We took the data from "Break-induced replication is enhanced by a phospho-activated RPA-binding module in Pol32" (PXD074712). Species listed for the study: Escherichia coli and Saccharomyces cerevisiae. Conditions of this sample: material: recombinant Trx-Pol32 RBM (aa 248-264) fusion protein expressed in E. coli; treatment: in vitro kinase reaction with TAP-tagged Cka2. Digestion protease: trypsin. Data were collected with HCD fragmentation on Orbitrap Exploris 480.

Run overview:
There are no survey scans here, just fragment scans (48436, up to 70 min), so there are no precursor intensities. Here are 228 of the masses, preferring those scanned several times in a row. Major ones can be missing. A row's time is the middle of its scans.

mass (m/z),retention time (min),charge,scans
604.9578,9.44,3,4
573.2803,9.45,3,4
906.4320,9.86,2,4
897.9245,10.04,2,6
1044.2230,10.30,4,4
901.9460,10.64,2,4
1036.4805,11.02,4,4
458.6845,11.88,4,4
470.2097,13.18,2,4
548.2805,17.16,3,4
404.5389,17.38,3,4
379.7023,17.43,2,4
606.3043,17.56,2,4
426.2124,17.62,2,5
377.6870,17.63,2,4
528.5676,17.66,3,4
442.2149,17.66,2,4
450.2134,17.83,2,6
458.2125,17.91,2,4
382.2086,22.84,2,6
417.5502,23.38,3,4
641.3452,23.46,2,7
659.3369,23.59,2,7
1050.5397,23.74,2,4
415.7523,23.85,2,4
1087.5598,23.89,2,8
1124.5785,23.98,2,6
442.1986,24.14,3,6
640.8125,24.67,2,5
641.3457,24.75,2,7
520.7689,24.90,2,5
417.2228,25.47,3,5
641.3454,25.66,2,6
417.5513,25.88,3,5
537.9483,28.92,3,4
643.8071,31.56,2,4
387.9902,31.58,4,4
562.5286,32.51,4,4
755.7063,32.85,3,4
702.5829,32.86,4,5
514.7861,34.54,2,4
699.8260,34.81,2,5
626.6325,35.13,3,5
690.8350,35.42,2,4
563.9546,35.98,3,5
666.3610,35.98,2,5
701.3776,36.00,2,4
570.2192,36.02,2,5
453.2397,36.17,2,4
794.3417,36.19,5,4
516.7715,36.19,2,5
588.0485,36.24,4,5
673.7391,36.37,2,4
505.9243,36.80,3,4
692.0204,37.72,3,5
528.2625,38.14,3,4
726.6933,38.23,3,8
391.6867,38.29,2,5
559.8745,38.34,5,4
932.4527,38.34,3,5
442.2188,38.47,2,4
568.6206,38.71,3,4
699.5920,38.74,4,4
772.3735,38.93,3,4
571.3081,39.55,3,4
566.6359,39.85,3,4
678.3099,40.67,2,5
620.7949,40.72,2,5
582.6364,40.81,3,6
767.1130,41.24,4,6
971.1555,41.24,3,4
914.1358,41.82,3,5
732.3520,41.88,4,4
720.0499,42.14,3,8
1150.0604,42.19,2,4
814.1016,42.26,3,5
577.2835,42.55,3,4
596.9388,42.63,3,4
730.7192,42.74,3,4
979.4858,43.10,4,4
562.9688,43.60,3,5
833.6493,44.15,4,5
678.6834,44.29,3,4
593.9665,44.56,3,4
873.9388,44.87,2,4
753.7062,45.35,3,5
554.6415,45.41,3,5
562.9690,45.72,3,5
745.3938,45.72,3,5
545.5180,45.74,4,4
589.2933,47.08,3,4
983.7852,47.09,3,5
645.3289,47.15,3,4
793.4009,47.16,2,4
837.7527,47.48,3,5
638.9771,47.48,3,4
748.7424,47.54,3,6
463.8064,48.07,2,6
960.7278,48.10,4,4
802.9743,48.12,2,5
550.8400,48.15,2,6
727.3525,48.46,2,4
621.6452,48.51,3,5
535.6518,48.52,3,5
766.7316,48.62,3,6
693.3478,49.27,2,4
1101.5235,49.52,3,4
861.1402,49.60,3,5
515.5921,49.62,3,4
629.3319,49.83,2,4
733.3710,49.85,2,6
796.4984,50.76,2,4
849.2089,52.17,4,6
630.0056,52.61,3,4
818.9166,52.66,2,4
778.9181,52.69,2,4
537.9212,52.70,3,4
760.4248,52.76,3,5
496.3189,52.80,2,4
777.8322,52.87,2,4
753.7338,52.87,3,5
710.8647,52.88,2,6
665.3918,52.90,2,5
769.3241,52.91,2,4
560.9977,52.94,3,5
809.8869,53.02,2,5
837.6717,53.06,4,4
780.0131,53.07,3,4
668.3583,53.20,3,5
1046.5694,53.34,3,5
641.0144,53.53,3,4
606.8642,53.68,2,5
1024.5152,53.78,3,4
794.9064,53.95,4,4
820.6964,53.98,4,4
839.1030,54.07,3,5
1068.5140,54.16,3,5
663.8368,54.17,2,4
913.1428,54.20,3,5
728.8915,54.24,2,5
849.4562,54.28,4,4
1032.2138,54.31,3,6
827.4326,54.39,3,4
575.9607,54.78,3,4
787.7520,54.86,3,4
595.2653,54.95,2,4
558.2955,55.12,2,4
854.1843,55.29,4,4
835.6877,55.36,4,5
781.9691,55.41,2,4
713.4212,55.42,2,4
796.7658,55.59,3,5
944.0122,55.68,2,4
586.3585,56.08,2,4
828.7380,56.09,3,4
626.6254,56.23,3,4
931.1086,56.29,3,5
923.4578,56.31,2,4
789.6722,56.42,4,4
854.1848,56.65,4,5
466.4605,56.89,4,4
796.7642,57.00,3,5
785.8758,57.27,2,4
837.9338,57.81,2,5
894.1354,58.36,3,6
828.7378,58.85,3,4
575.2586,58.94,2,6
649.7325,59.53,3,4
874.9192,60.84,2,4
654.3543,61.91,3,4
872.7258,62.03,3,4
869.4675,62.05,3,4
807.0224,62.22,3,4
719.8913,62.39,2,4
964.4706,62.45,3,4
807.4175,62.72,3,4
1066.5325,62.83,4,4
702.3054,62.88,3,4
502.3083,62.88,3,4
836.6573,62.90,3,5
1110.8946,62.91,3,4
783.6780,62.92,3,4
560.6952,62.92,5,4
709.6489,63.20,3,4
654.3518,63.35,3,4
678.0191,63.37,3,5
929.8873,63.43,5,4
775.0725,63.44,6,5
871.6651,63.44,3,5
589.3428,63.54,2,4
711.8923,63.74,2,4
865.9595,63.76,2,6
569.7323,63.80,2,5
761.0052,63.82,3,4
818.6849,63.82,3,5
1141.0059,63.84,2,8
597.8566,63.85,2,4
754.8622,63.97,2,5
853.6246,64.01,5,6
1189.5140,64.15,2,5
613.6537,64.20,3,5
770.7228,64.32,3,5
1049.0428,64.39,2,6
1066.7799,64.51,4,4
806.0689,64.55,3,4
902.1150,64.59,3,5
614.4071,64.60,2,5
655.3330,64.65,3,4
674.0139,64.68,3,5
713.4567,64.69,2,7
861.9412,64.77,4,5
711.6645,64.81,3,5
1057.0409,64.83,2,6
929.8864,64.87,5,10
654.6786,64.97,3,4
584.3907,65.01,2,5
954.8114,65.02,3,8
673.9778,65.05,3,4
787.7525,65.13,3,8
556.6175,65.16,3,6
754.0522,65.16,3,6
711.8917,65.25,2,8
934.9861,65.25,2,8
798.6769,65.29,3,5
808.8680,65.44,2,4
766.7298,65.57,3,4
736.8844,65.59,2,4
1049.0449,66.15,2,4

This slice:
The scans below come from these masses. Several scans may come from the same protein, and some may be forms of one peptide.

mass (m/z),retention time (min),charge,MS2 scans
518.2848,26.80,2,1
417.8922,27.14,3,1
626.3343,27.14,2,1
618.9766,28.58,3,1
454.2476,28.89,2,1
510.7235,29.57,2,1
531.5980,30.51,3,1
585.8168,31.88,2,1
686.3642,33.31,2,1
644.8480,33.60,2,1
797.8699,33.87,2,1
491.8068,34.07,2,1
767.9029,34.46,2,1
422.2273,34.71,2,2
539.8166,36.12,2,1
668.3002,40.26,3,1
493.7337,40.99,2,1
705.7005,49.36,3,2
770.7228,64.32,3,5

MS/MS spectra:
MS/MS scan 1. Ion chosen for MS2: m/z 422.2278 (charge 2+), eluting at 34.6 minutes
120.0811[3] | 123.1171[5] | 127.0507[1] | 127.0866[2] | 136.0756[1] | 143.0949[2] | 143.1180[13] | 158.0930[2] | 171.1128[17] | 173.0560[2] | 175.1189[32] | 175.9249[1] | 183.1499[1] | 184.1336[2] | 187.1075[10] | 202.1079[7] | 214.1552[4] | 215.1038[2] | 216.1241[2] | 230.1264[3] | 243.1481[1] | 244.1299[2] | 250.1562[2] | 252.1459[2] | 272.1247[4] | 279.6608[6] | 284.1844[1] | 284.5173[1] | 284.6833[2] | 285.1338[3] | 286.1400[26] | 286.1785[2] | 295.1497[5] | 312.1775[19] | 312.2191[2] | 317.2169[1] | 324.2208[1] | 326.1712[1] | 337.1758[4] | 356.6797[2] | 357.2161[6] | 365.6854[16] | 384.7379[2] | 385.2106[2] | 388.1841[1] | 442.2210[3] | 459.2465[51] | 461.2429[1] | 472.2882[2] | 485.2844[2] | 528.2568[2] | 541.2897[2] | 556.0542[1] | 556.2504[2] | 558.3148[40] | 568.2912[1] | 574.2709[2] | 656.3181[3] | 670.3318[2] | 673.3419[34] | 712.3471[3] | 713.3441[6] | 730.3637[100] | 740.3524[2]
Identified fragments:
730.3637 y6
459.2465 y3
558.3148 y4
673.3419 y5
175.1189 y1
286.1400 b3
312.1775 y2
171.1128 b2
365.6854 y6++
143.1180 a2
187.1075 internal DV-CO
279.6608 y4++
357.2161 a4
295.1497 y2-NH3
337.1758 y5++
272.1247 internal GDV
442.2210 y3-NH3
656.3181 y5-NH3
120.0811 imm. F
285.1338 internal FH
712.3471 y6-H2O
158.0930 y1-NH3
356.6797 y6-H2O++
385.2106 b4
215.1038 internal DV
173.0560 internal GD
541.2897 y4-NH3
Top hit: LGDVFHR 0.99
Source protein: Alpha-galactosidase (melA, P06720)

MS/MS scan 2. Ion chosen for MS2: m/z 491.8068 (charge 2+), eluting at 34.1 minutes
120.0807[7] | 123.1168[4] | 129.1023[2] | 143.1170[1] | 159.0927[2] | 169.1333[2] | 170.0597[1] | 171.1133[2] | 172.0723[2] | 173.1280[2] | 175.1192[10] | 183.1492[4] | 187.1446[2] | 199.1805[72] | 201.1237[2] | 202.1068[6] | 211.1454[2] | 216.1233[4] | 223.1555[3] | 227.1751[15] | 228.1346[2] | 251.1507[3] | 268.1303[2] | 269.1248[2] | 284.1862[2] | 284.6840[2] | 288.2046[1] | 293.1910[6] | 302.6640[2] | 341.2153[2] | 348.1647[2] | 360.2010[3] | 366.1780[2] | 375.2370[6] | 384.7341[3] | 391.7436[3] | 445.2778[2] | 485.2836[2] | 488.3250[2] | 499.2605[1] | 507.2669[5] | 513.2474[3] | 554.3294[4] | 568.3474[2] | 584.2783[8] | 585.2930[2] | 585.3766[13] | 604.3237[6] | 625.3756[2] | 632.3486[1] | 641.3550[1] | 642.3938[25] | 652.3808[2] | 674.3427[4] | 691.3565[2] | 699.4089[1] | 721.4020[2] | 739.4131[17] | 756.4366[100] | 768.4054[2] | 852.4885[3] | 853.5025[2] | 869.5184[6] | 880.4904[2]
Identified fragments:
756.4366 y7
199.1805 a2
642.3938 y6
739.4131 y7-NH3
227.1751 b2
585.3766 y5
175.1192 y1
293.1910 y5++
375.2370 y3
869.5184 y8
183.1492 internal PL-CO
852.4885 y8-NH3
228.1346 internal IN
172.0723 internal NG
488.3250 y4
201.1237 internal LS
173.1280 internal LS-CO
211.1454 internal PL
625.3756 y6-NH3
269.1248 internal NGP
284.1862 y5-H2O++
341.2153 b3
568.3474 y5-NH3
288.2046 y2
Top hit: LINGPLSLR 0.99
Source protein: Uncharacterized HTH-type transcriptional regulator YijO (yijO, P32677)

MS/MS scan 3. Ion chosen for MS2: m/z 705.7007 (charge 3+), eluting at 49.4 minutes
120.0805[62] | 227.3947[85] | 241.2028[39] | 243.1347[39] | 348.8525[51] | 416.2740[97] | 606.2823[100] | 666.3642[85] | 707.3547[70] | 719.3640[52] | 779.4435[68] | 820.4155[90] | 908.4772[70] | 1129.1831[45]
Identified fragments:
606.2823 y5
820.4155 y7
666.3642 b6
908.4772 b8
779.4435 b7
719.3640 y6
243.1347 internal IE
Top hit: LPLNPMIEQATSTLSESQR 0.90
Source protein: Intermembrane transport protein PqiB (pqiB, P43671)

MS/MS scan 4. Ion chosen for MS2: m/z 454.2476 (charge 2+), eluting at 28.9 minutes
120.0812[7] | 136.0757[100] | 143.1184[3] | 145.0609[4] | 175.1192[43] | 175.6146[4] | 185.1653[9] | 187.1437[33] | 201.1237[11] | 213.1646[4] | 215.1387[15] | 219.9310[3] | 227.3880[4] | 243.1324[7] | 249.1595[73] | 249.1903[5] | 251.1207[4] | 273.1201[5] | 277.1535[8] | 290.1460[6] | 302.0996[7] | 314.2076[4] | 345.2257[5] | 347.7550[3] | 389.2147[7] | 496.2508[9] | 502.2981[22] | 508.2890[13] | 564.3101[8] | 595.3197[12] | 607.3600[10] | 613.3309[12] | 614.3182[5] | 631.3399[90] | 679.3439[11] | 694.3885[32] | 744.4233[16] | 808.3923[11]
Identified fragments:
136.0757 imm. Y
631.3399 y5
249.1595 a2
175.1192 y1
502.2981 y4
744.4233 y6
215.1387 internal IE-CO
613.3309 y5-H2O
277.1535 b2
243.1324 internal IE
389.2147 y3
290.1460 y2
273.1201 y2-NH3
614.3182 y5-NH3
Top hit: YIELVDR 0.99
Source protein: Large ribosomal subunit protein bL17 (rplQ, P0AG46)

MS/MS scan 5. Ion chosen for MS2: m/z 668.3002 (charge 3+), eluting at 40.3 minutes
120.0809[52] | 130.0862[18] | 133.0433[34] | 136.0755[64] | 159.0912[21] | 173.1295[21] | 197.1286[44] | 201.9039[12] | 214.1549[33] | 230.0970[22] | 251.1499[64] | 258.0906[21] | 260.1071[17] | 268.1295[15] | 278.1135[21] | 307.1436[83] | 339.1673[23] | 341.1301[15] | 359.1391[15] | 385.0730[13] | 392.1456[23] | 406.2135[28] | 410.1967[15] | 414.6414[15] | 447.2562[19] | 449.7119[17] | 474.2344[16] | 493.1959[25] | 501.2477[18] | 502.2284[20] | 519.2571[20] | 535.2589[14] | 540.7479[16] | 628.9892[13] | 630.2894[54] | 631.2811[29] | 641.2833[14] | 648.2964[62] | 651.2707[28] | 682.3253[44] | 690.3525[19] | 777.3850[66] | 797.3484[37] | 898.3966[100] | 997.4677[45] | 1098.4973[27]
Identified fragments:
898.3966 y7
307.1436 y2
136.0755 imm. Y
648.2964 b6
630.2894 b6-H2O
120.0809 imm. F
997.4677 y8
682.3253 y5
797.3484 y6
133.0433 imm. C(cam)
214.1549 a2
631.2811 b6-NH3
406.2135 y3
1098.4973 y9
493.1959 internal TDFE
392.1456 internal DFE
339.1673 b4-NH3
230.0970 internal PC[Carbamidomethyl]-CO
258.0906 internal PC[Carbamidomethyl]
278.1135 internal GGY
519.2571 b5
502.2284 b5-NH3
130.0862 y1-NH3
501.2477 b5-H2O
260.1071 internal VC[Carbamidomethyl]
540.7479 y9-H2O++
341.1301 internal PC[Carbamidomethyl]T-H2O
268.1295 y4++
359.1391 internal PC[Carbamidomethyl]T
535.2589 y4
Top hit: QIGGYEPC[Carbamidomethyl]TVTDFEVC[Carbamidomethyl]K 0.99
Source protein: Alpha-galactosidase (melA, P06720)

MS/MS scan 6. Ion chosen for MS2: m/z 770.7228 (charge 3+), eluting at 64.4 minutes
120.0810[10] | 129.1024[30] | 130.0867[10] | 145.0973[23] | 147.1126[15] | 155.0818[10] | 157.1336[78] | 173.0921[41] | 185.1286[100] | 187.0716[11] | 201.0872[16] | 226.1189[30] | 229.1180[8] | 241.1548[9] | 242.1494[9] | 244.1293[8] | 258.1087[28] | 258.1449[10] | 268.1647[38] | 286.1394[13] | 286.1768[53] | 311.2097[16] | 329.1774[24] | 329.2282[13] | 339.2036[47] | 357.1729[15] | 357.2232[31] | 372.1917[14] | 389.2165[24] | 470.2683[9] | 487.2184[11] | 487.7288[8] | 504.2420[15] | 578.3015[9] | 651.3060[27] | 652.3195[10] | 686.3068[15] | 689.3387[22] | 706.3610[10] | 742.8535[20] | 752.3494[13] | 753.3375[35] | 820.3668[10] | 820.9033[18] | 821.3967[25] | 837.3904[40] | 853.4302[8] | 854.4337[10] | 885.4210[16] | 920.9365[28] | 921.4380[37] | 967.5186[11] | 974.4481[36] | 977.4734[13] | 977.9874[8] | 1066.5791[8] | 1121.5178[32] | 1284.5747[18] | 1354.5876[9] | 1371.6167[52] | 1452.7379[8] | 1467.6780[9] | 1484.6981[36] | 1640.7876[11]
Identified fragments:
185.1286 b2
157.1336 a2
286.1768 b3
1371.6167 y10
339.2036 b4-H2O
173.0921 internal AT
837.3904 y6
268.1647 b3-H2O
921.4380 y15++ isotope
1484.6981 y11
974.4481 y7
1121.5178 y8
129.1024 y1-H2O
226.1189 internal ATA-H2O
920.9365 y15++
258.1087 internal AEG
651.3060 y5
389.2165 y3
145.0973 internal AT-CO
742.8535 y11++
1284.5747 y9
820.9033 y13++
885.4210 y14++
201.0872 internal AE
504.2420 y4
686.3068 y10++
147.1126 y1
372.1917 y3-NH3
286.1394 internal EGV
977.4734 y16++
187.0716 internal EG
1640.7876 y13
487.2184 y4-NH3
155.0818 internal AT-H2O
258.1449 y2-NH3
820.3668 y6-NH3
120.0810 imm. F
130.0867 y1-NH3
1467.6780 y11-NH3
1354.5876 y10-NH3
487.7288 y7++
244.1293 internal ATA
Top hit: IATAIAEGVISYFHWFDNQK 0.99
Source protein: N-acetylmuramoyl-L-alanine amidase AmiA (amiA, P36548)

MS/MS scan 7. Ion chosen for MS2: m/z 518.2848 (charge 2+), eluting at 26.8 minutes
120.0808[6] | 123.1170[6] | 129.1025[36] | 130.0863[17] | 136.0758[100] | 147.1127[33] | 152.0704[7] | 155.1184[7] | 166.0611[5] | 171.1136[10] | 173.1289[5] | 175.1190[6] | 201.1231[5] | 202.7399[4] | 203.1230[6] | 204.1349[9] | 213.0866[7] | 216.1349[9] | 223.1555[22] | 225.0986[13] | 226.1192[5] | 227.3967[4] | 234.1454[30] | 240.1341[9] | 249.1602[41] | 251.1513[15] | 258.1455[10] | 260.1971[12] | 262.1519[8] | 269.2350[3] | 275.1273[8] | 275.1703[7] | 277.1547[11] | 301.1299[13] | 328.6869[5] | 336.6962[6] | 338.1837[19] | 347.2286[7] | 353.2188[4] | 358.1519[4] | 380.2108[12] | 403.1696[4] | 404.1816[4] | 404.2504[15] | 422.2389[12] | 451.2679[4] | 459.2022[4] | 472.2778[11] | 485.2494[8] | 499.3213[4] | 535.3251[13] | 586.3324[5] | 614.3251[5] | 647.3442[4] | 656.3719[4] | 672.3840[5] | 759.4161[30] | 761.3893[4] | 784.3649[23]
Identified fragments:
136.0758 imm. Y
249.1602 a2
129.1025 y1-H2O
147.1127 y1
759.4161 y6
223.1555 internal HL-CO
338.1837 internal LSH
130.0863 y1-NH3
251.1513 internal HL
225.0986 internal SH
535.3251 y4
422.2389 y3
380.2108 y6++
277.1547 b2
258.1455 y2-NH3
485.2494 internal SHLF
275.1703 y2
120.0808 imm. F
336.6962 y5++
614.3251 b5
173.1289 internal LS-CO
201.1231 internal LS
672.3840 y5
586.3324 a5
761.3893 b6
451.2679 internal LSHL
Top hit: YLSHLFQK 0.99
Source protein: Uncharacterized HTH-type transcriptional regulator YijO (yijO, P32677)

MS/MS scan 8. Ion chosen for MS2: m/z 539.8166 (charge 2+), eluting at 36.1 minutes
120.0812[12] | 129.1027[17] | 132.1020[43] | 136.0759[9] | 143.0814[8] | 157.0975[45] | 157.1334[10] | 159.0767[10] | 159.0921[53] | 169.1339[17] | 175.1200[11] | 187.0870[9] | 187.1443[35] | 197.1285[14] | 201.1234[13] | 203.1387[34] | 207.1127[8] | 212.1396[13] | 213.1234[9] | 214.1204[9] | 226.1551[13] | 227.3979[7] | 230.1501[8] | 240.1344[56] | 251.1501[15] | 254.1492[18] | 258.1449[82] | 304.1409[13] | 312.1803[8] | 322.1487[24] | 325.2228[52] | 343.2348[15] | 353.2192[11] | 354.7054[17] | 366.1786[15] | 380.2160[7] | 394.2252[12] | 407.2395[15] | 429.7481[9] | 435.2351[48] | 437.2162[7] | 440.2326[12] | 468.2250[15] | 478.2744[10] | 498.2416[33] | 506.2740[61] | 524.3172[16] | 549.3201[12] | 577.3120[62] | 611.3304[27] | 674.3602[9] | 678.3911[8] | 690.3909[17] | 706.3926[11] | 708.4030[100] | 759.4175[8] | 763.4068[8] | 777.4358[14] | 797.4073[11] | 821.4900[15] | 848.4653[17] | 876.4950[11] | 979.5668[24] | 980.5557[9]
Identified fragments:
708.4030 y7
258.1449 b3
577.3120 internal PSHLAA
506.2740 internal PSHLA
240.1344 b3-H2O
435.2351 internal LPSH
157.0975 b2
132.1020 y1
203.1387 y2
979.5668 y10
322.1487 internal PSH
129.1027 a2
354.7054 y7++
690.3909 y7-H2O
524.3172 y5
821.4900 y8
304.1409 internal PSH-H2O
394.2252 b8-H2O++
876.4950 b9
353.2192 b4-H2O
674.3602 b7-H2O
429.7481 b9-H2O++
230.1501 a3
Top hit: VGTLPSHLAAL 0.99
Source protein: Alpha-galactosidase (melA, P06720)

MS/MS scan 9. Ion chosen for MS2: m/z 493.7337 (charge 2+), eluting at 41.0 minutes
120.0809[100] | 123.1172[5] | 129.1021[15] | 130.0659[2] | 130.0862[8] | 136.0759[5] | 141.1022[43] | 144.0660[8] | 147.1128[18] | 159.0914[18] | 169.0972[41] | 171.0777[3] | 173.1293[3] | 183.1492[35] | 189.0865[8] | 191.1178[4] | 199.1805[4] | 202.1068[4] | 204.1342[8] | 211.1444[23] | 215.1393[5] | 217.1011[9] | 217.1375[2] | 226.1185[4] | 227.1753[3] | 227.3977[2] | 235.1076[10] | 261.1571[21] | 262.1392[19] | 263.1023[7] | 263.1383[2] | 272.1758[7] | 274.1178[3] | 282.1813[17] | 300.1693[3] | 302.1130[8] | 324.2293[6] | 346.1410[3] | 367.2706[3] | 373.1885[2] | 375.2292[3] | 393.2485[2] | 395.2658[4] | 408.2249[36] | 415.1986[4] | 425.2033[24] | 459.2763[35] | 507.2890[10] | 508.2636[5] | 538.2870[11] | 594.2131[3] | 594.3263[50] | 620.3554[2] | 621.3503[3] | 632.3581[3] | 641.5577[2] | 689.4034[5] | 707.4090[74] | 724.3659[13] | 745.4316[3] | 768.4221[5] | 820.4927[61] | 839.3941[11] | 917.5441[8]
Identified fragments:
120.0809 imm. F
425.2033 y3
262.1392 y2
159.0914 imm. W
147.1128 y1
129.1021 y1-H2O
724.3659 y5
839.3941 y6
538.2870 y4
235.1076 a2
130.0862 y1-NH3
263.1023 b2
136.0759 imm. Y
415.1986 internal DWL
Top hit: FDWLYDK 0.99
Source protein: NADH-quinone oxidoreductase subunit L (nuoL, P33607)

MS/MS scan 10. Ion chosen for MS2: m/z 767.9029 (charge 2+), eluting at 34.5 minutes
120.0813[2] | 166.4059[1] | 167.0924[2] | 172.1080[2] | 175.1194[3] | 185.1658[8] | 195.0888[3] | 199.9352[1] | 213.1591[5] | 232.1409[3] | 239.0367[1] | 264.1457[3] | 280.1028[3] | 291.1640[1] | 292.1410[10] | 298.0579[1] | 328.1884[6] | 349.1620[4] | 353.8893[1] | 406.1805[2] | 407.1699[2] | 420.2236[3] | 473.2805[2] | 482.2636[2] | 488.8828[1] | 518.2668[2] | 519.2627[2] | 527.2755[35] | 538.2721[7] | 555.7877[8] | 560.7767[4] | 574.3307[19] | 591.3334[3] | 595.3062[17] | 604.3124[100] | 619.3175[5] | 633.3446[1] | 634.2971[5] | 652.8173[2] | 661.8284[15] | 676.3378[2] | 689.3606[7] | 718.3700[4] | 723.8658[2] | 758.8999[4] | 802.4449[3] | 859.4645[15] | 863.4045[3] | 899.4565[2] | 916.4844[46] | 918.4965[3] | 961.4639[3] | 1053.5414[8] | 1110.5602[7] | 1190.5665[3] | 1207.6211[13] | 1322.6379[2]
Identified fragments:
604.3124 y13++
916.4844 y10
527.2755 y11++
574.3307 y6
595.3062 y13-H2O++
661.8284 y14++
859.4645 y9
1207.6211 y13
292.1410 internal PGH
555.7877 y12++
185.1658 a2
1053.5414 y11
689.3606 y7
1110.5602 y12
328.1884 b3
619.3175 b6
213.1591 b2
758.8999 prec-H2O++
349.1620 internal PGHG
718.3700 y15++
195.0888 internal GH
175.1194 y1
802.4449 y8
232.1409 y2
961.4639 b10
1190.5665 b13
518.2668 y11-H2O++
1322.6379 y14
676.3378 b7
407.1699 internal DPGH
652.8173 y14-H2O++
899.4565 y10-NH3
482.2636 b5
167.0924 internal GH-CO
473.2805 y5
406.1805 internal PGHGG
Top hit: VLDPGHGGIDTGAIGR 0.99
Source protein: N-acetylmuramoyl-L-alanine amidase AmiA (amiA, P36548)

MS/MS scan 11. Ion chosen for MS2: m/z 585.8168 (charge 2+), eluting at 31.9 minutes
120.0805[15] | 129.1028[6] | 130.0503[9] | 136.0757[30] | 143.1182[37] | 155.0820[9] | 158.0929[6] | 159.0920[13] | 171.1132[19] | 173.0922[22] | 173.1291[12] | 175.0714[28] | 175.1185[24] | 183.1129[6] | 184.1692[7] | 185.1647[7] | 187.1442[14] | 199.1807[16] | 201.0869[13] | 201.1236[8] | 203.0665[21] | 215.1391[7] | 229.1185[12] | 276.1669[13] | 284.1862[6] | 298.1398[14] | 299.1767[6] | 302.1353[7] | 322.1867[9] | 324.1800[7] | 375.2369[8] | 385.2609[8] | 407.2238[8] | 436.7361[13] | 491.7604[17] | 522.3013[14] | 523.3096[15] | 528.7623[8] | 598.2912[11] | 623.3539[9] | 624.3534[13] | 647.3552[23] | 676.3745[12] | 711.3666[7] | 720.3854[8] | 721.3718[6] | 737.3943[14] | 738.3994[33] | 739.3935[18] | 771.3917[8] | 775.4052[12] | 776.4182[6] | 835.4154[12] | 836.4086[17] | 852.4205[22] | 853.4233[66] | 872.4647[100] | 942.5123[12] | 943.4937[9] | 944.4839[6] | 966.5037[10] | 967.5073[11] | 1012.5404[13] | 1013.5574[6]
Identified fragments:
872.4647 y8
143.1182 a2
175.1185 y1
647.3552 y5
171.1132 b2
491.7604 y9-H2O++
120.0805 imm. F
436.7361 y8++
775.4052 y7
322.1867 y2
324.1800 y5++
299.1767 b3
158.0929 y1-NH3
Top hit: GLQPGAPVEFR 0.99
Source protein: Intermembrane transport protein PqiB (pqiB, P43671)

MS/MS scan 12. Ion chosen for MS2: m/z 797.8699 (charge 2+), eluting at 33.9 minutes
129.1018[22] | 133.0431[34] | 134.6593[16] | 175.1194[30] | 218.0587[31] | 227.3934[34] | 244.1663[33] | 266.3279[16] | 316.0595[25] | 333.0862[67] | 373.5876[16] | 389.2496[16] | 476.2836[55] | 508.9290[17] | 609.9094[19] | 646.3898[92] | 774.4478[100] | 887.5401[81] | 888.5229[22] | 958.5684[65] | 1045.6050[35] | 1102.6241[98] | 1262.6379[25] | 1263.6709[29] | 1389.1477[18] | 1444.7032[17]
Identified fragments:
774.4478 y7
1102.6241 y11
646.3898 y6
887.5401 y8
333.0862 b3
958.5684 y9
476.2836 y4
1045.6050 y10
133.0431 a1
218.0587 b2
175.1194 y1
389.2496 y3
Top hit: C[Carbamidomethyl]GDC[Carbamidomethyl]GSALQGISTLR 0.99
Source protein: Large ribosomal subunit protein eL34A (RPL34A, P87262, Saccharomyces cerevisiae) (or a close relative)

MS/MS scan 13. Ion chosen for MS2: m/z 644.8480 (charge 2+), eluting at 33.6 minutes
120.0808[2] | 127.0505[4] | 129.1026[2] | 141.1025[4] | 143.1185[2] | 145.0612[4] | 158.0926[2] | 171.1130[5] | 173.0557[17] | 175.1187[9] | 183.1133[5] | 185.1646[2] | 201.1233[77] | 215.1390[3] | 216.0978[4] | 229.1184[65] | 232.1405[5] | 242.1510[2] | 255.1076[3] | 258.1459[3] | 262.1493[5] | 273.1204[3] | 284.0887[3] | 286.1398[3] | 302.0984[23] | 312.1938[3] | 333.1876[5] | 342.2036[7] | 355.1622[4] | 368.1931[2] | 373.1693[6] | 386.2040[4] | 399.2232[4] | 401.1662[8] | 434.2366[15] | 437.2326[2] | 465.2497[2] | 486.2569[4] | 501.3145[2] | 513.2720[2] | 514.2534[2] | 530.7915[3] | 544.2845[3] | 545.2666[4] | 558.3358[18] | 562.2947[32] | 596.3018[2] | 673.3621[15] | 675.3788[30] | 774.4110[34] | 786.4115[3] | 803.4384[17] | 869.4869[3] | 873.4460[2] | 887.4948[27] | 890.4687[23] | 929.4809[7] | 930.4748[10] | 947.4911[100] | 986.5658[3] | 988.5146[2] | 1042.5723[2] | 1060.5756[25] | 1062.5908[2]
Identified fragments:
947.4911 y9
201.1233 a2
229.1184 b2
562.2947 y5
675.3788 y6
1060.5756 y10
890.4687 y8
803.4384 y7
434.2366 y4
175.1187 y1
929.4809 y9-H2O
342.2036 b3
262.1493 y2
333.1876 y3
171.1130 internal LG
145.0612 internal GS
486.2569 b5
386.2040 internal LGSQ
127.0505 internal GS-H2O
545.2666 y5-NH3
399.2232 b4
216.0978 internal SQ
786.4115 y7-NH3
530.7915 y10++
258.1459 internal LGS
544.2845 y5-H2O
273.1204 internal GSQ
255.1076 internal GSQ-H2O
1042.5723 y10-H2O
143.1185 internal LG-CO
596.3018 b6-H2O
873.4460 y8-NH3
158.0926 y1-NH3
242.1510 internal QI
Top hit: DLLGSQIQTASR 0.99
Source protein: Uncharacterized HTH-type transcriptional regulator YijO (yijO, P32677)

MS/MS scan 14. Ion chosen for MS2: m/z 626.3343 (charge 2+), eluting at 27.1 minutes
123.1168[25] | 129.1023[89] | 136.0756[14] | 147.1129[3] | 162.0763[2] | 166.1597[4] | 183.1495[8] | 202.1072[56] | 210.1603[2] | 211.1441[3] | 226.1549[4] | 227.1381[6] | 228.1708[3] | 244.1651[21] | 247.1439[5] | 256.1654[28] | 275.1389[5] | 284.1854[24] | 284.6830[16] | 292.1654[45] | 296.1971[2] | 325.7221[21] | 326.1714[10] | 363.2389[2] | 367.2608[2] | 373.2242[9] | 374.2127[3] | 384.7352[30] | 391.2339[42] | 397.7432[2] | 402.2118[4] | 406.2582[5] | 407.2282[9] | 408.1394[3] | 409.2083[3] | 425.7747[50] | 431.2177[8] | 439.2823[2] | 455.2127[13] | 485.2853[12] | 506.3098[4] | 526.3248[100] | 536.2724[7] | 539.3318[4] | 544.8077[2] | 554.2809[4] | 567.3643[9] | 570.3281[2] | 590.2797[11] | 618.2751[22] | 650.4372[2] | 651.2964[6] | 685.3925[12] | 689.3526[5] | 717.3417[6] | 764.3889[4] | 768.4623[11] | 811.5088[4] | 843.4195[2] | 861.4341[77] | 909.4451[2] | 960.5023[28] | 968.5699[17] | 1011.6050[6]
Identified fragments:
129.1023 y1-H2O
861.4341 y7
292.1654 b2
391.2339 b3
960.5023 y8
618.2751 internal PLDEY
244.1651 y2
136.0756 imm. Y
455.2127 internal PLDE
326.1714 internal PLD
373.2242 b3-H2O
407.2282 y3
431.2177 y7++
536.2724 y4
227.1381 y2-NH3
651.2964 y5
275.1389 b2-NH3
764.3889 y6
226.1549 y2-H2O
408.1394 internal DEY
147.1129 y1
843.4195 y7-H2O
544.8077 y9++
363.2389 a3
Top hit: YKVPLDEYPK 0.99
Source protein: Alpha-galactosidase (melA, P06720)

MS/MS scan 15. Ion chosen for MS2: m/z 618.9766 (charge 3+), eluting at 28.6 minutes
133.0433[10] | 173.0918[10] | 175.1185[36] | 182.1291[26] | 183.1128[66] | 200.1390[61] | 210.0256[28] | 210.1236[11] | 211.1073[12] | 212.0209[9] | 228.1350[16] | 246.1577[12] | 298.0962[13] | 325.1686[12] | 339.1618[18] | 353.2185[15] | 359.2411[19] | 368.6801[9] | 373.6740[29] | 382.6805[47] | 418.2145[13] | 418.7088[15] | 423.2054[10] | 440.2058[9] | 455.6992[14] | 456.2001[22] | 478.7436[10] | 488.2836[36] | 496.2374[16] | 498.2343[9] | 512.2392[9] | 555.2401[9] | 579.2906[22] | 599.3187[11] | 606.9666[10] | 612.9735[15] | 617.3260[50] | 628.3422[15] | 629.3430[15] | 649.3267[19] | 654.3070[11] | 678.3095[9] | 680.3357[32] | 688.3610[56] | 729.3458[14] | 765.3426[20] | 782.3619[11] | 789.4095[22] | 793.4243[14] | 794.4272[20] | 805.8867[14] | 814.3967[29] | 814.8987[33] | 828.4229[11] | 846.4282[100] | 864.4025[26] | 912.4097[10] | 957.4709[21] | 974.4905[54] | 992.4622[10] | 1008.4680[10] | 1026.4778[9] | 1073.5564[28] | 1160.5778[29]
Identified fragments:
846.4282 y8
200.1390 a2
688.3610 y6
974.4905 y9
617.3260 y5
382.6805 b7-H2O++
175.1185 y1
488.2836 y4
814.8987 y15++ isotope
1160.5778 y11
814.3967 y15++
1073.5564 y10
864.4025 b8-NH3
789.4095 y7
957.4709 y9-NH3
765.3426 b7-NH3
649.3267 y12++
359.2411 y3
339.1618 b6-H2O++
228.1350 b2
496.2374 b9-H2O++
612.9735 prec-H2O+++
729.3458 y13++
805.8867 y15-NH3++
298.0962 internal C[Carbamidomethyl]H
211.1073 b2-NH3
246.1577 y2
599.3187 y5-H2O
828.4229 y8-H2O
210.1236 b2-H2O
782.3619 b7
133.0433 imm. C(cam)
478.7436 y9-H2O++
173.0918 internal TA
992.4622 b9-NH3
678.3095 b6-NH3
Top hit: QVGLC[Carbamidomethyl]HSVQGTAEELAR 0.99
Source protein: Alpha-galactosidase (melA, P06720)

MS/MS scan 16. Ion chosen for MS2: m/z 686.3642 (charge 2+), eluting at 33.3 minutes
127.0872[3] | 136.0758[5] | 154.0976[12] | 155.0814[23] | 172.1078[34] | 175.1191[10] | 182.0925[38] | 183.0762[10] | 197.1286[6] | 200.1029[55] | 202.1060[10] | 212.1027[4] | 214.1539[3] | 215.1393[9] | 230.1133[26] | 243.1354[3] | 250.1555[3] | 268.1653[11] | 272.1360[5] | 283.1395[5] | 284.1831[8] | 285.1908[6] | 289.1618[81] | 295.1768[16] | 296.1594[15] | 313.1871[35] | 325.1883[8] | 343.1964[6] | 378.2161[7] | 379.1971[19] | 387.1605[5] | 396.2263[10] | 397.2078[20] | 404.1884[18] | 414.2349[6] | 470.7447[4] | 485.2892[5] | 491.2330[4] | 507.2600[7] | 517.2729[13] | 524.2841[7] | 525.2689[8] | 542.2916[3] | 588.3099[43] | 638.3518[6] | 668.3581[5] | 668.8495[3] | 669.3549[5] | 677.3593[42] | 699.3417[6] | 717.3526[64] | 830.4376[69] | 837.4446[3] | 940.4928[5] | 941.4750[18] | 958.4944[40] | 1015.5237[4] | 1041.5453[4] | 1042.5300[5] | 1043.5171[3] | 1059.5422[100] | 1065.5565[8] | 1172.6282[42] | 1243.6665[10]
Identified fragments:
1059.5422 y9
289.1618 y2
830.4376 y7
717.3526 y6
200.1029 b2
588.3099 y5
1172.6282 y10
677.3593 prec-H2O++
958.4944 y8
182.0925 b2-H2O
313.1871 b3
172.1078 a2
230.1133 internal TQ
397.2078 b4-NH3
404.1884 y3
941.4750 y8-NH3
295.1768 b3-H2O
296.1594 b3-NH3
517.2729 y4
175.1191 y1
1243.6665 y11
396.2263 b4-H2O
183.0762 b2-NH3
215.1393 internal IT
525.2689 b5-NH3
1065.5565 b10-H2O
325.1883 internal ITQ-H2O
524.2841 b5-H2O
638.3518 b6-NH3
414.2349 b4
699.3417 y6-H2O
197.1286 internal IT-H2O
343.1964 internal ITQ
285.1908 a3
940.4928 y8-H2O
272.1360 y2-NH3
387.1605 y3-NH3
212.1027 internal TQ-H2O
470.7447 y8-H2O++
542.2916 b5
837.4446 b8-H2O
243.1354 internal LE
Top hit: QAITQLEALDNR 0.99
Source protein: Outer membrane protein assembly factor BamD (bamD, P0AC04)

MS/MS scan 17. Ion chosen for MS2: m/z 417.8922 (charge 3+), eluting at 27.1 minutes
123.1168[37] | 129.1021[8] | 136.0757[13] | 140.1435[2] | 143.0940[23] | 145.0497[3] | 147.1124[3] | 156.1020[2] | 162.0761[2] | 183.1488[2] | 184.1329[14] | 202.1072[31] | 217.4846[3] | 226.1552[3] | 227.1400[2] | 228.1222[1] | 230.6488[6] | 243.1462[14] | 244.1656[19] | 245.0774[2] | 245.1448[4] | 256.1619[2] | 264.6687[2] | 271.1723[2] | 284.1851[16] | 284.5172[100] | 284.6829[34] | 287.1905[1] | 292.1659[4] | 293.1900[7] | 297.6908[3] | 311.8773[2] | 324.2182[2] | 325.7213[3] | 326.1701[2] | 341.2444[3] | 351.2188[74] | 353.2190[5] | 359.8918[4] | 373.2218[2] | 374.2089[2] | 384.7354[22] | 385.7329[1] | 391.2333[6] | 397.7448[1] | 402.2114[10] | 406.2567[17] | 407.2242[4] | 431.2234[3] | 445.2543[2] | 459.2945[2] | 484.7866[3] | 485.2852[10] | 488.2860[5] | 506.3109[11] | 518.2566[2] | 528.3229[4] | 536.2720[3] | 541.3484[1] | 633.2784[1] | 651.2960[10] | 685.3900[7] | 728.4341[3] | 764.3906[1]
Same neutral mass as scan 14, at another charge and at about the same time. Shared peaks include scan 14's b3, y1, y2, y3, y4, y5, y6 and y7++.
Identified fragments:
244.1656 y2
136.0757 imm. Y
651.2960 y5
129.1021 y1-H2O
391.2333 b3
488.2860 b4
407.2242 y3
292.1659 b2
226.1552 y2-H2O
536.2720 y4
431.2234 y7++
147.1124 y1
373.2218 b3-H2O
518.2566 y4-H2O
374.2089 b3-NH3
227.1400 y2-NH3
764.3906 y6
633.2784 y5-H2O
Top hit: YKVPLDEYPK 0.90
Source protein: Alpha-galactosidase (melA, P06720)

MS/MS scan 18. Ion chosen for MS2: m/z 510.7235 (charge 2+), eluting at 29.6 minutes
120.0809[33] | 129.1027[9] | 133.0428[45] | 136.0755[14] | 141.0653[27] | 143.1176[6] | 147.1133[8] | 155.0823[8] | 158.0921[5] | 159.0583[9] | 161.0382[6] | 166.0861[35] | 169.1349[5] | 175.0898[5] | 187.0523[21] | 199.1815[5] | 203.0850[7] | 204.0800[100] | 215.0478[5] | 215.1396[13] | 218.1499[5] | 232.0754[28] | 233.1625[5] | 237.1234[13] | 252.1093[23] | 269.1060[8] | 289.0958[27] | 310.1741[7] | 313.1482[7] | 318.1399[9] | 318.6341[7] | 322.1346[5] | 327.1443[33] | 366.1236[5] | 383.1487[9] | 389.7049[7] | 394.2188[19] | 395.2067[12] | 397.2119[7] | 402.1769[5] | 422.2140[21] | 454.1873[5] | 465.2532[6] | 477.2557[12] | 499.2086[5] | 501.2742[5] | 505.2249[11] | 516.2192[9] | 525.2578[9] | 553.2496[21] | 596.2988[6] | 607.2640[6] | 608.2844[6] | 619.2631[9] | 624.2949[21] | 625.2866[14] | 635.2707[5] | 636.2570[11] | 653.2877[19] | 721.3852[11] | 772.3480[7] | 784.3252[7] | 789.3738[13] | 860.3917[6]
Identified fragments:
204.0800 a2
133.0428 a1
166.0861 y1
120.0809 imm. F
327.1443 b6++
232.0754 b2
289.0958 b3
252.1093 internal NH
422.2140 internal GINH
653.2877 b6
625.2866 a6
237.1234 y2
789.3738 y7
505.2249 y4
636.2570 b6-NH3
318.1399 b6-H2O++
516.2192 b5
619.2631 y5
383.1487 internal NHM
269.1060 internal HM
772.3480 y7-NH3
784.3252 b7
203.0850 internal MA
318.6341 b6-NH3++
860.3917 y8
635.2707 b6-H2O
175.0898 internal MA-CO
402.1769 b4
454.1873 internal NHMA
Top hit: C[Carbamidomethyl]AGINHMAF 0.99
Source protein: Alpha-galactosidase (melA, P06720)

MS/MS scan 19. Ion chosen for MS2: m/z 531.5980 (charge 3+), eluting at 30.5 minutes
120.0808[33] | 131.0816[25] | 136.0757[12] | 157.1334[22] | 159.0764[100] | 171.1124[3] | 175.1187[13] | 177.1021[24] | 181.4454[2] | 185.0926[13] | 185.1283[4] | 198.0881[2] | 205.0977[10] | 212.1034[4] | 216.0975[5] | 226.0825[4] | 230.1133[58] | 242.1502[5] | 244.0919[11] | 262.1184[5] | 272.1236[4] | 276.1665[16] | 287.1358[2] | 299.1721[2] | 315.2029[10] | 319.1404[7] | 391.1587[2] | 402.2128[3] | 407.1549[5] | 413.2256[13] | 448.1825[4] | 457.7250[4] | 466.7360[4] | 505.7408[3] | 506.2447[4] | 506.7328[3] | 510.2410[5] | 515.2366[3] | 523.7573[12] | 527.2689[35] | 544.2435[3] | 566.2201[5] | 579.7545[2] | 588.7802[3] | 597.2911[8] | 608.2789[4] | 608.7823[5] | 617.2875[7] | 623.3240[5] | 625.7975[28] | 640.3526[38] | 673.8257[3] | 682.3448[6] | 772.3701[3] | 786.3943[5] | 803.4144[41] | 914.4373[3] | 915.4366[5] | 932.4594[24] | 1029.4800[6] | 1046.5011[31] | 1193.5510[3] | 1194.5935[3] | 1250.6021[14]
Identified fragments:
159.0764 b2
230.1133 b3
803.4144 y6
640.3526 y5
527.2689 y4
120.0808 imm. F
1046.5011 y8
625.7975 y10++
131.0816 a2
932.4594 y7
177.1021 internal GF-CO
157.1334 internal AI-CO
276.1665 y2
1250.6021 y10
413.2256 y3
175.1187 y1
136.0757 imm. Y
523.7573 y8++
244.0919 internal NE
205.0977 internal GF
597.2911 y9++
319.1404 internal GFN
617.2875 y10-NH3++
682.3448 y11++
1029.4800 y8-NH3
242.1502 internal GAI
262.1184 internal FN
786.3943 y6-NH3
623.3240 y5-NH3
407.1549 internal NEY
915.4366 y7-NH3
510.2410 y4-NH3
216.0975 internal NE-CO
448.1825 internal GFNE
466.7360 y7++
185.1283 internal AI
226.0825 internal NE-H2O
212.1034 b3-H2O
457.7250 y7-H2O++
171.1124 internal IG
772.3701 b8-H2O
402.2128 y6++
588.7802 y9-NH3++
515.2366 y8-NH3++
673.8257 y11-NH3++
299.1721 internal GAIG
391.1587 internal FNE
Top hit: TGAIGFNEYLNHTR 0.99
Source protein: Uncharacterized HTH-type transcriptional regulator YijO (yijO, P32677)

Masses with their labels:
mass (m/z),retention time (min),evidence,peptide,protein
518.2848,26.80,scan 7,YLSHLFQK,yijO
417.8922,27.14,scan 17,YKVPLDEYPK,melA
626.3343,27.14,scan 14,YKVPLDEYPK,melA
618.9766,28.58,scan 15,QVGLC[Carbamidomethyl]HSVQGTAEELAR,melA
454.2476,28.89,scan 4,YIELVDR,rplQ
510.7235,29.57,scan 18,C[Carbamidomethyl]AGINHMAF,melA
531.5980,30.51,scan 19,TGAIGFNEYLNHTR,yijO
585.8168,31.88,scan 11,GLQPGAPVEFR,pqiB
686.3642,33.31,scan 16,QAITQLEALDNR,bamD
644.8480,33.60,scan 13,DLLGSQIQTASR,yijO
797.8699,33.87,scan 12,C[Carbamidomethyl]GDC[Carbamidomethyl]GSALQGISTLR,RPL34A (or a close relative)
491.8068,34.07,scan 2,LINGPLSLR,yijO
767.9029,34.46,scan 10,VLDPGHGGIDTGAIGR,amiA
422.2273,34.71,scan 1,LGDVFHR,melA
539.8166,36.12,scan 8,VGTLPSHLAAL,melA
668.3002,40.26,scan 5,QIGGYEPC[Carbamidomethyl]TVTDFEVC[Carbamidomethyl]K,melA
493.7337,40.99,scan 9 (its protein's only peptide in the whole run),FDWLYDK,nuoL (rests on one peptide)
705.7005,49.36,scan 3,LPLNPMIEQATSTLSESQR,pqiB
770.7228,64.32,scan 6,IATAIAEGVISYFHWFDNQK,amiA

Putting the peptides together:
- Scans 1, 5, 8, 14, 15, 17 and 18: 6 peptides of Alpha-galactosidase (melA, P06720). These scans cover residues 22-28, 87-103, 169-185, 198-206, 288-297 and 378-388 of its 451 residues.
- Scans 2, 7, 13 and 19: 4 peptides of Uncharacterized HTH-type transcriptional regulator YijO (yijO, P32677). These scans cover residues 12-20, 155-166 and 201-222 of its 283 residues.
- Scans 3 and 11: 2 peptides of Intermembrane transport protein PqiB (pqiB, P43671). These scans cover residues 298-308 and 431-449 of its 546 residues.
- Scans 6 and 10: 2 peptides of N-acetylmuramoyl-L-alanine amidase AmiA (amiA, P36548). These scans cover residues 60-75 and 264-283 of its 289 residues.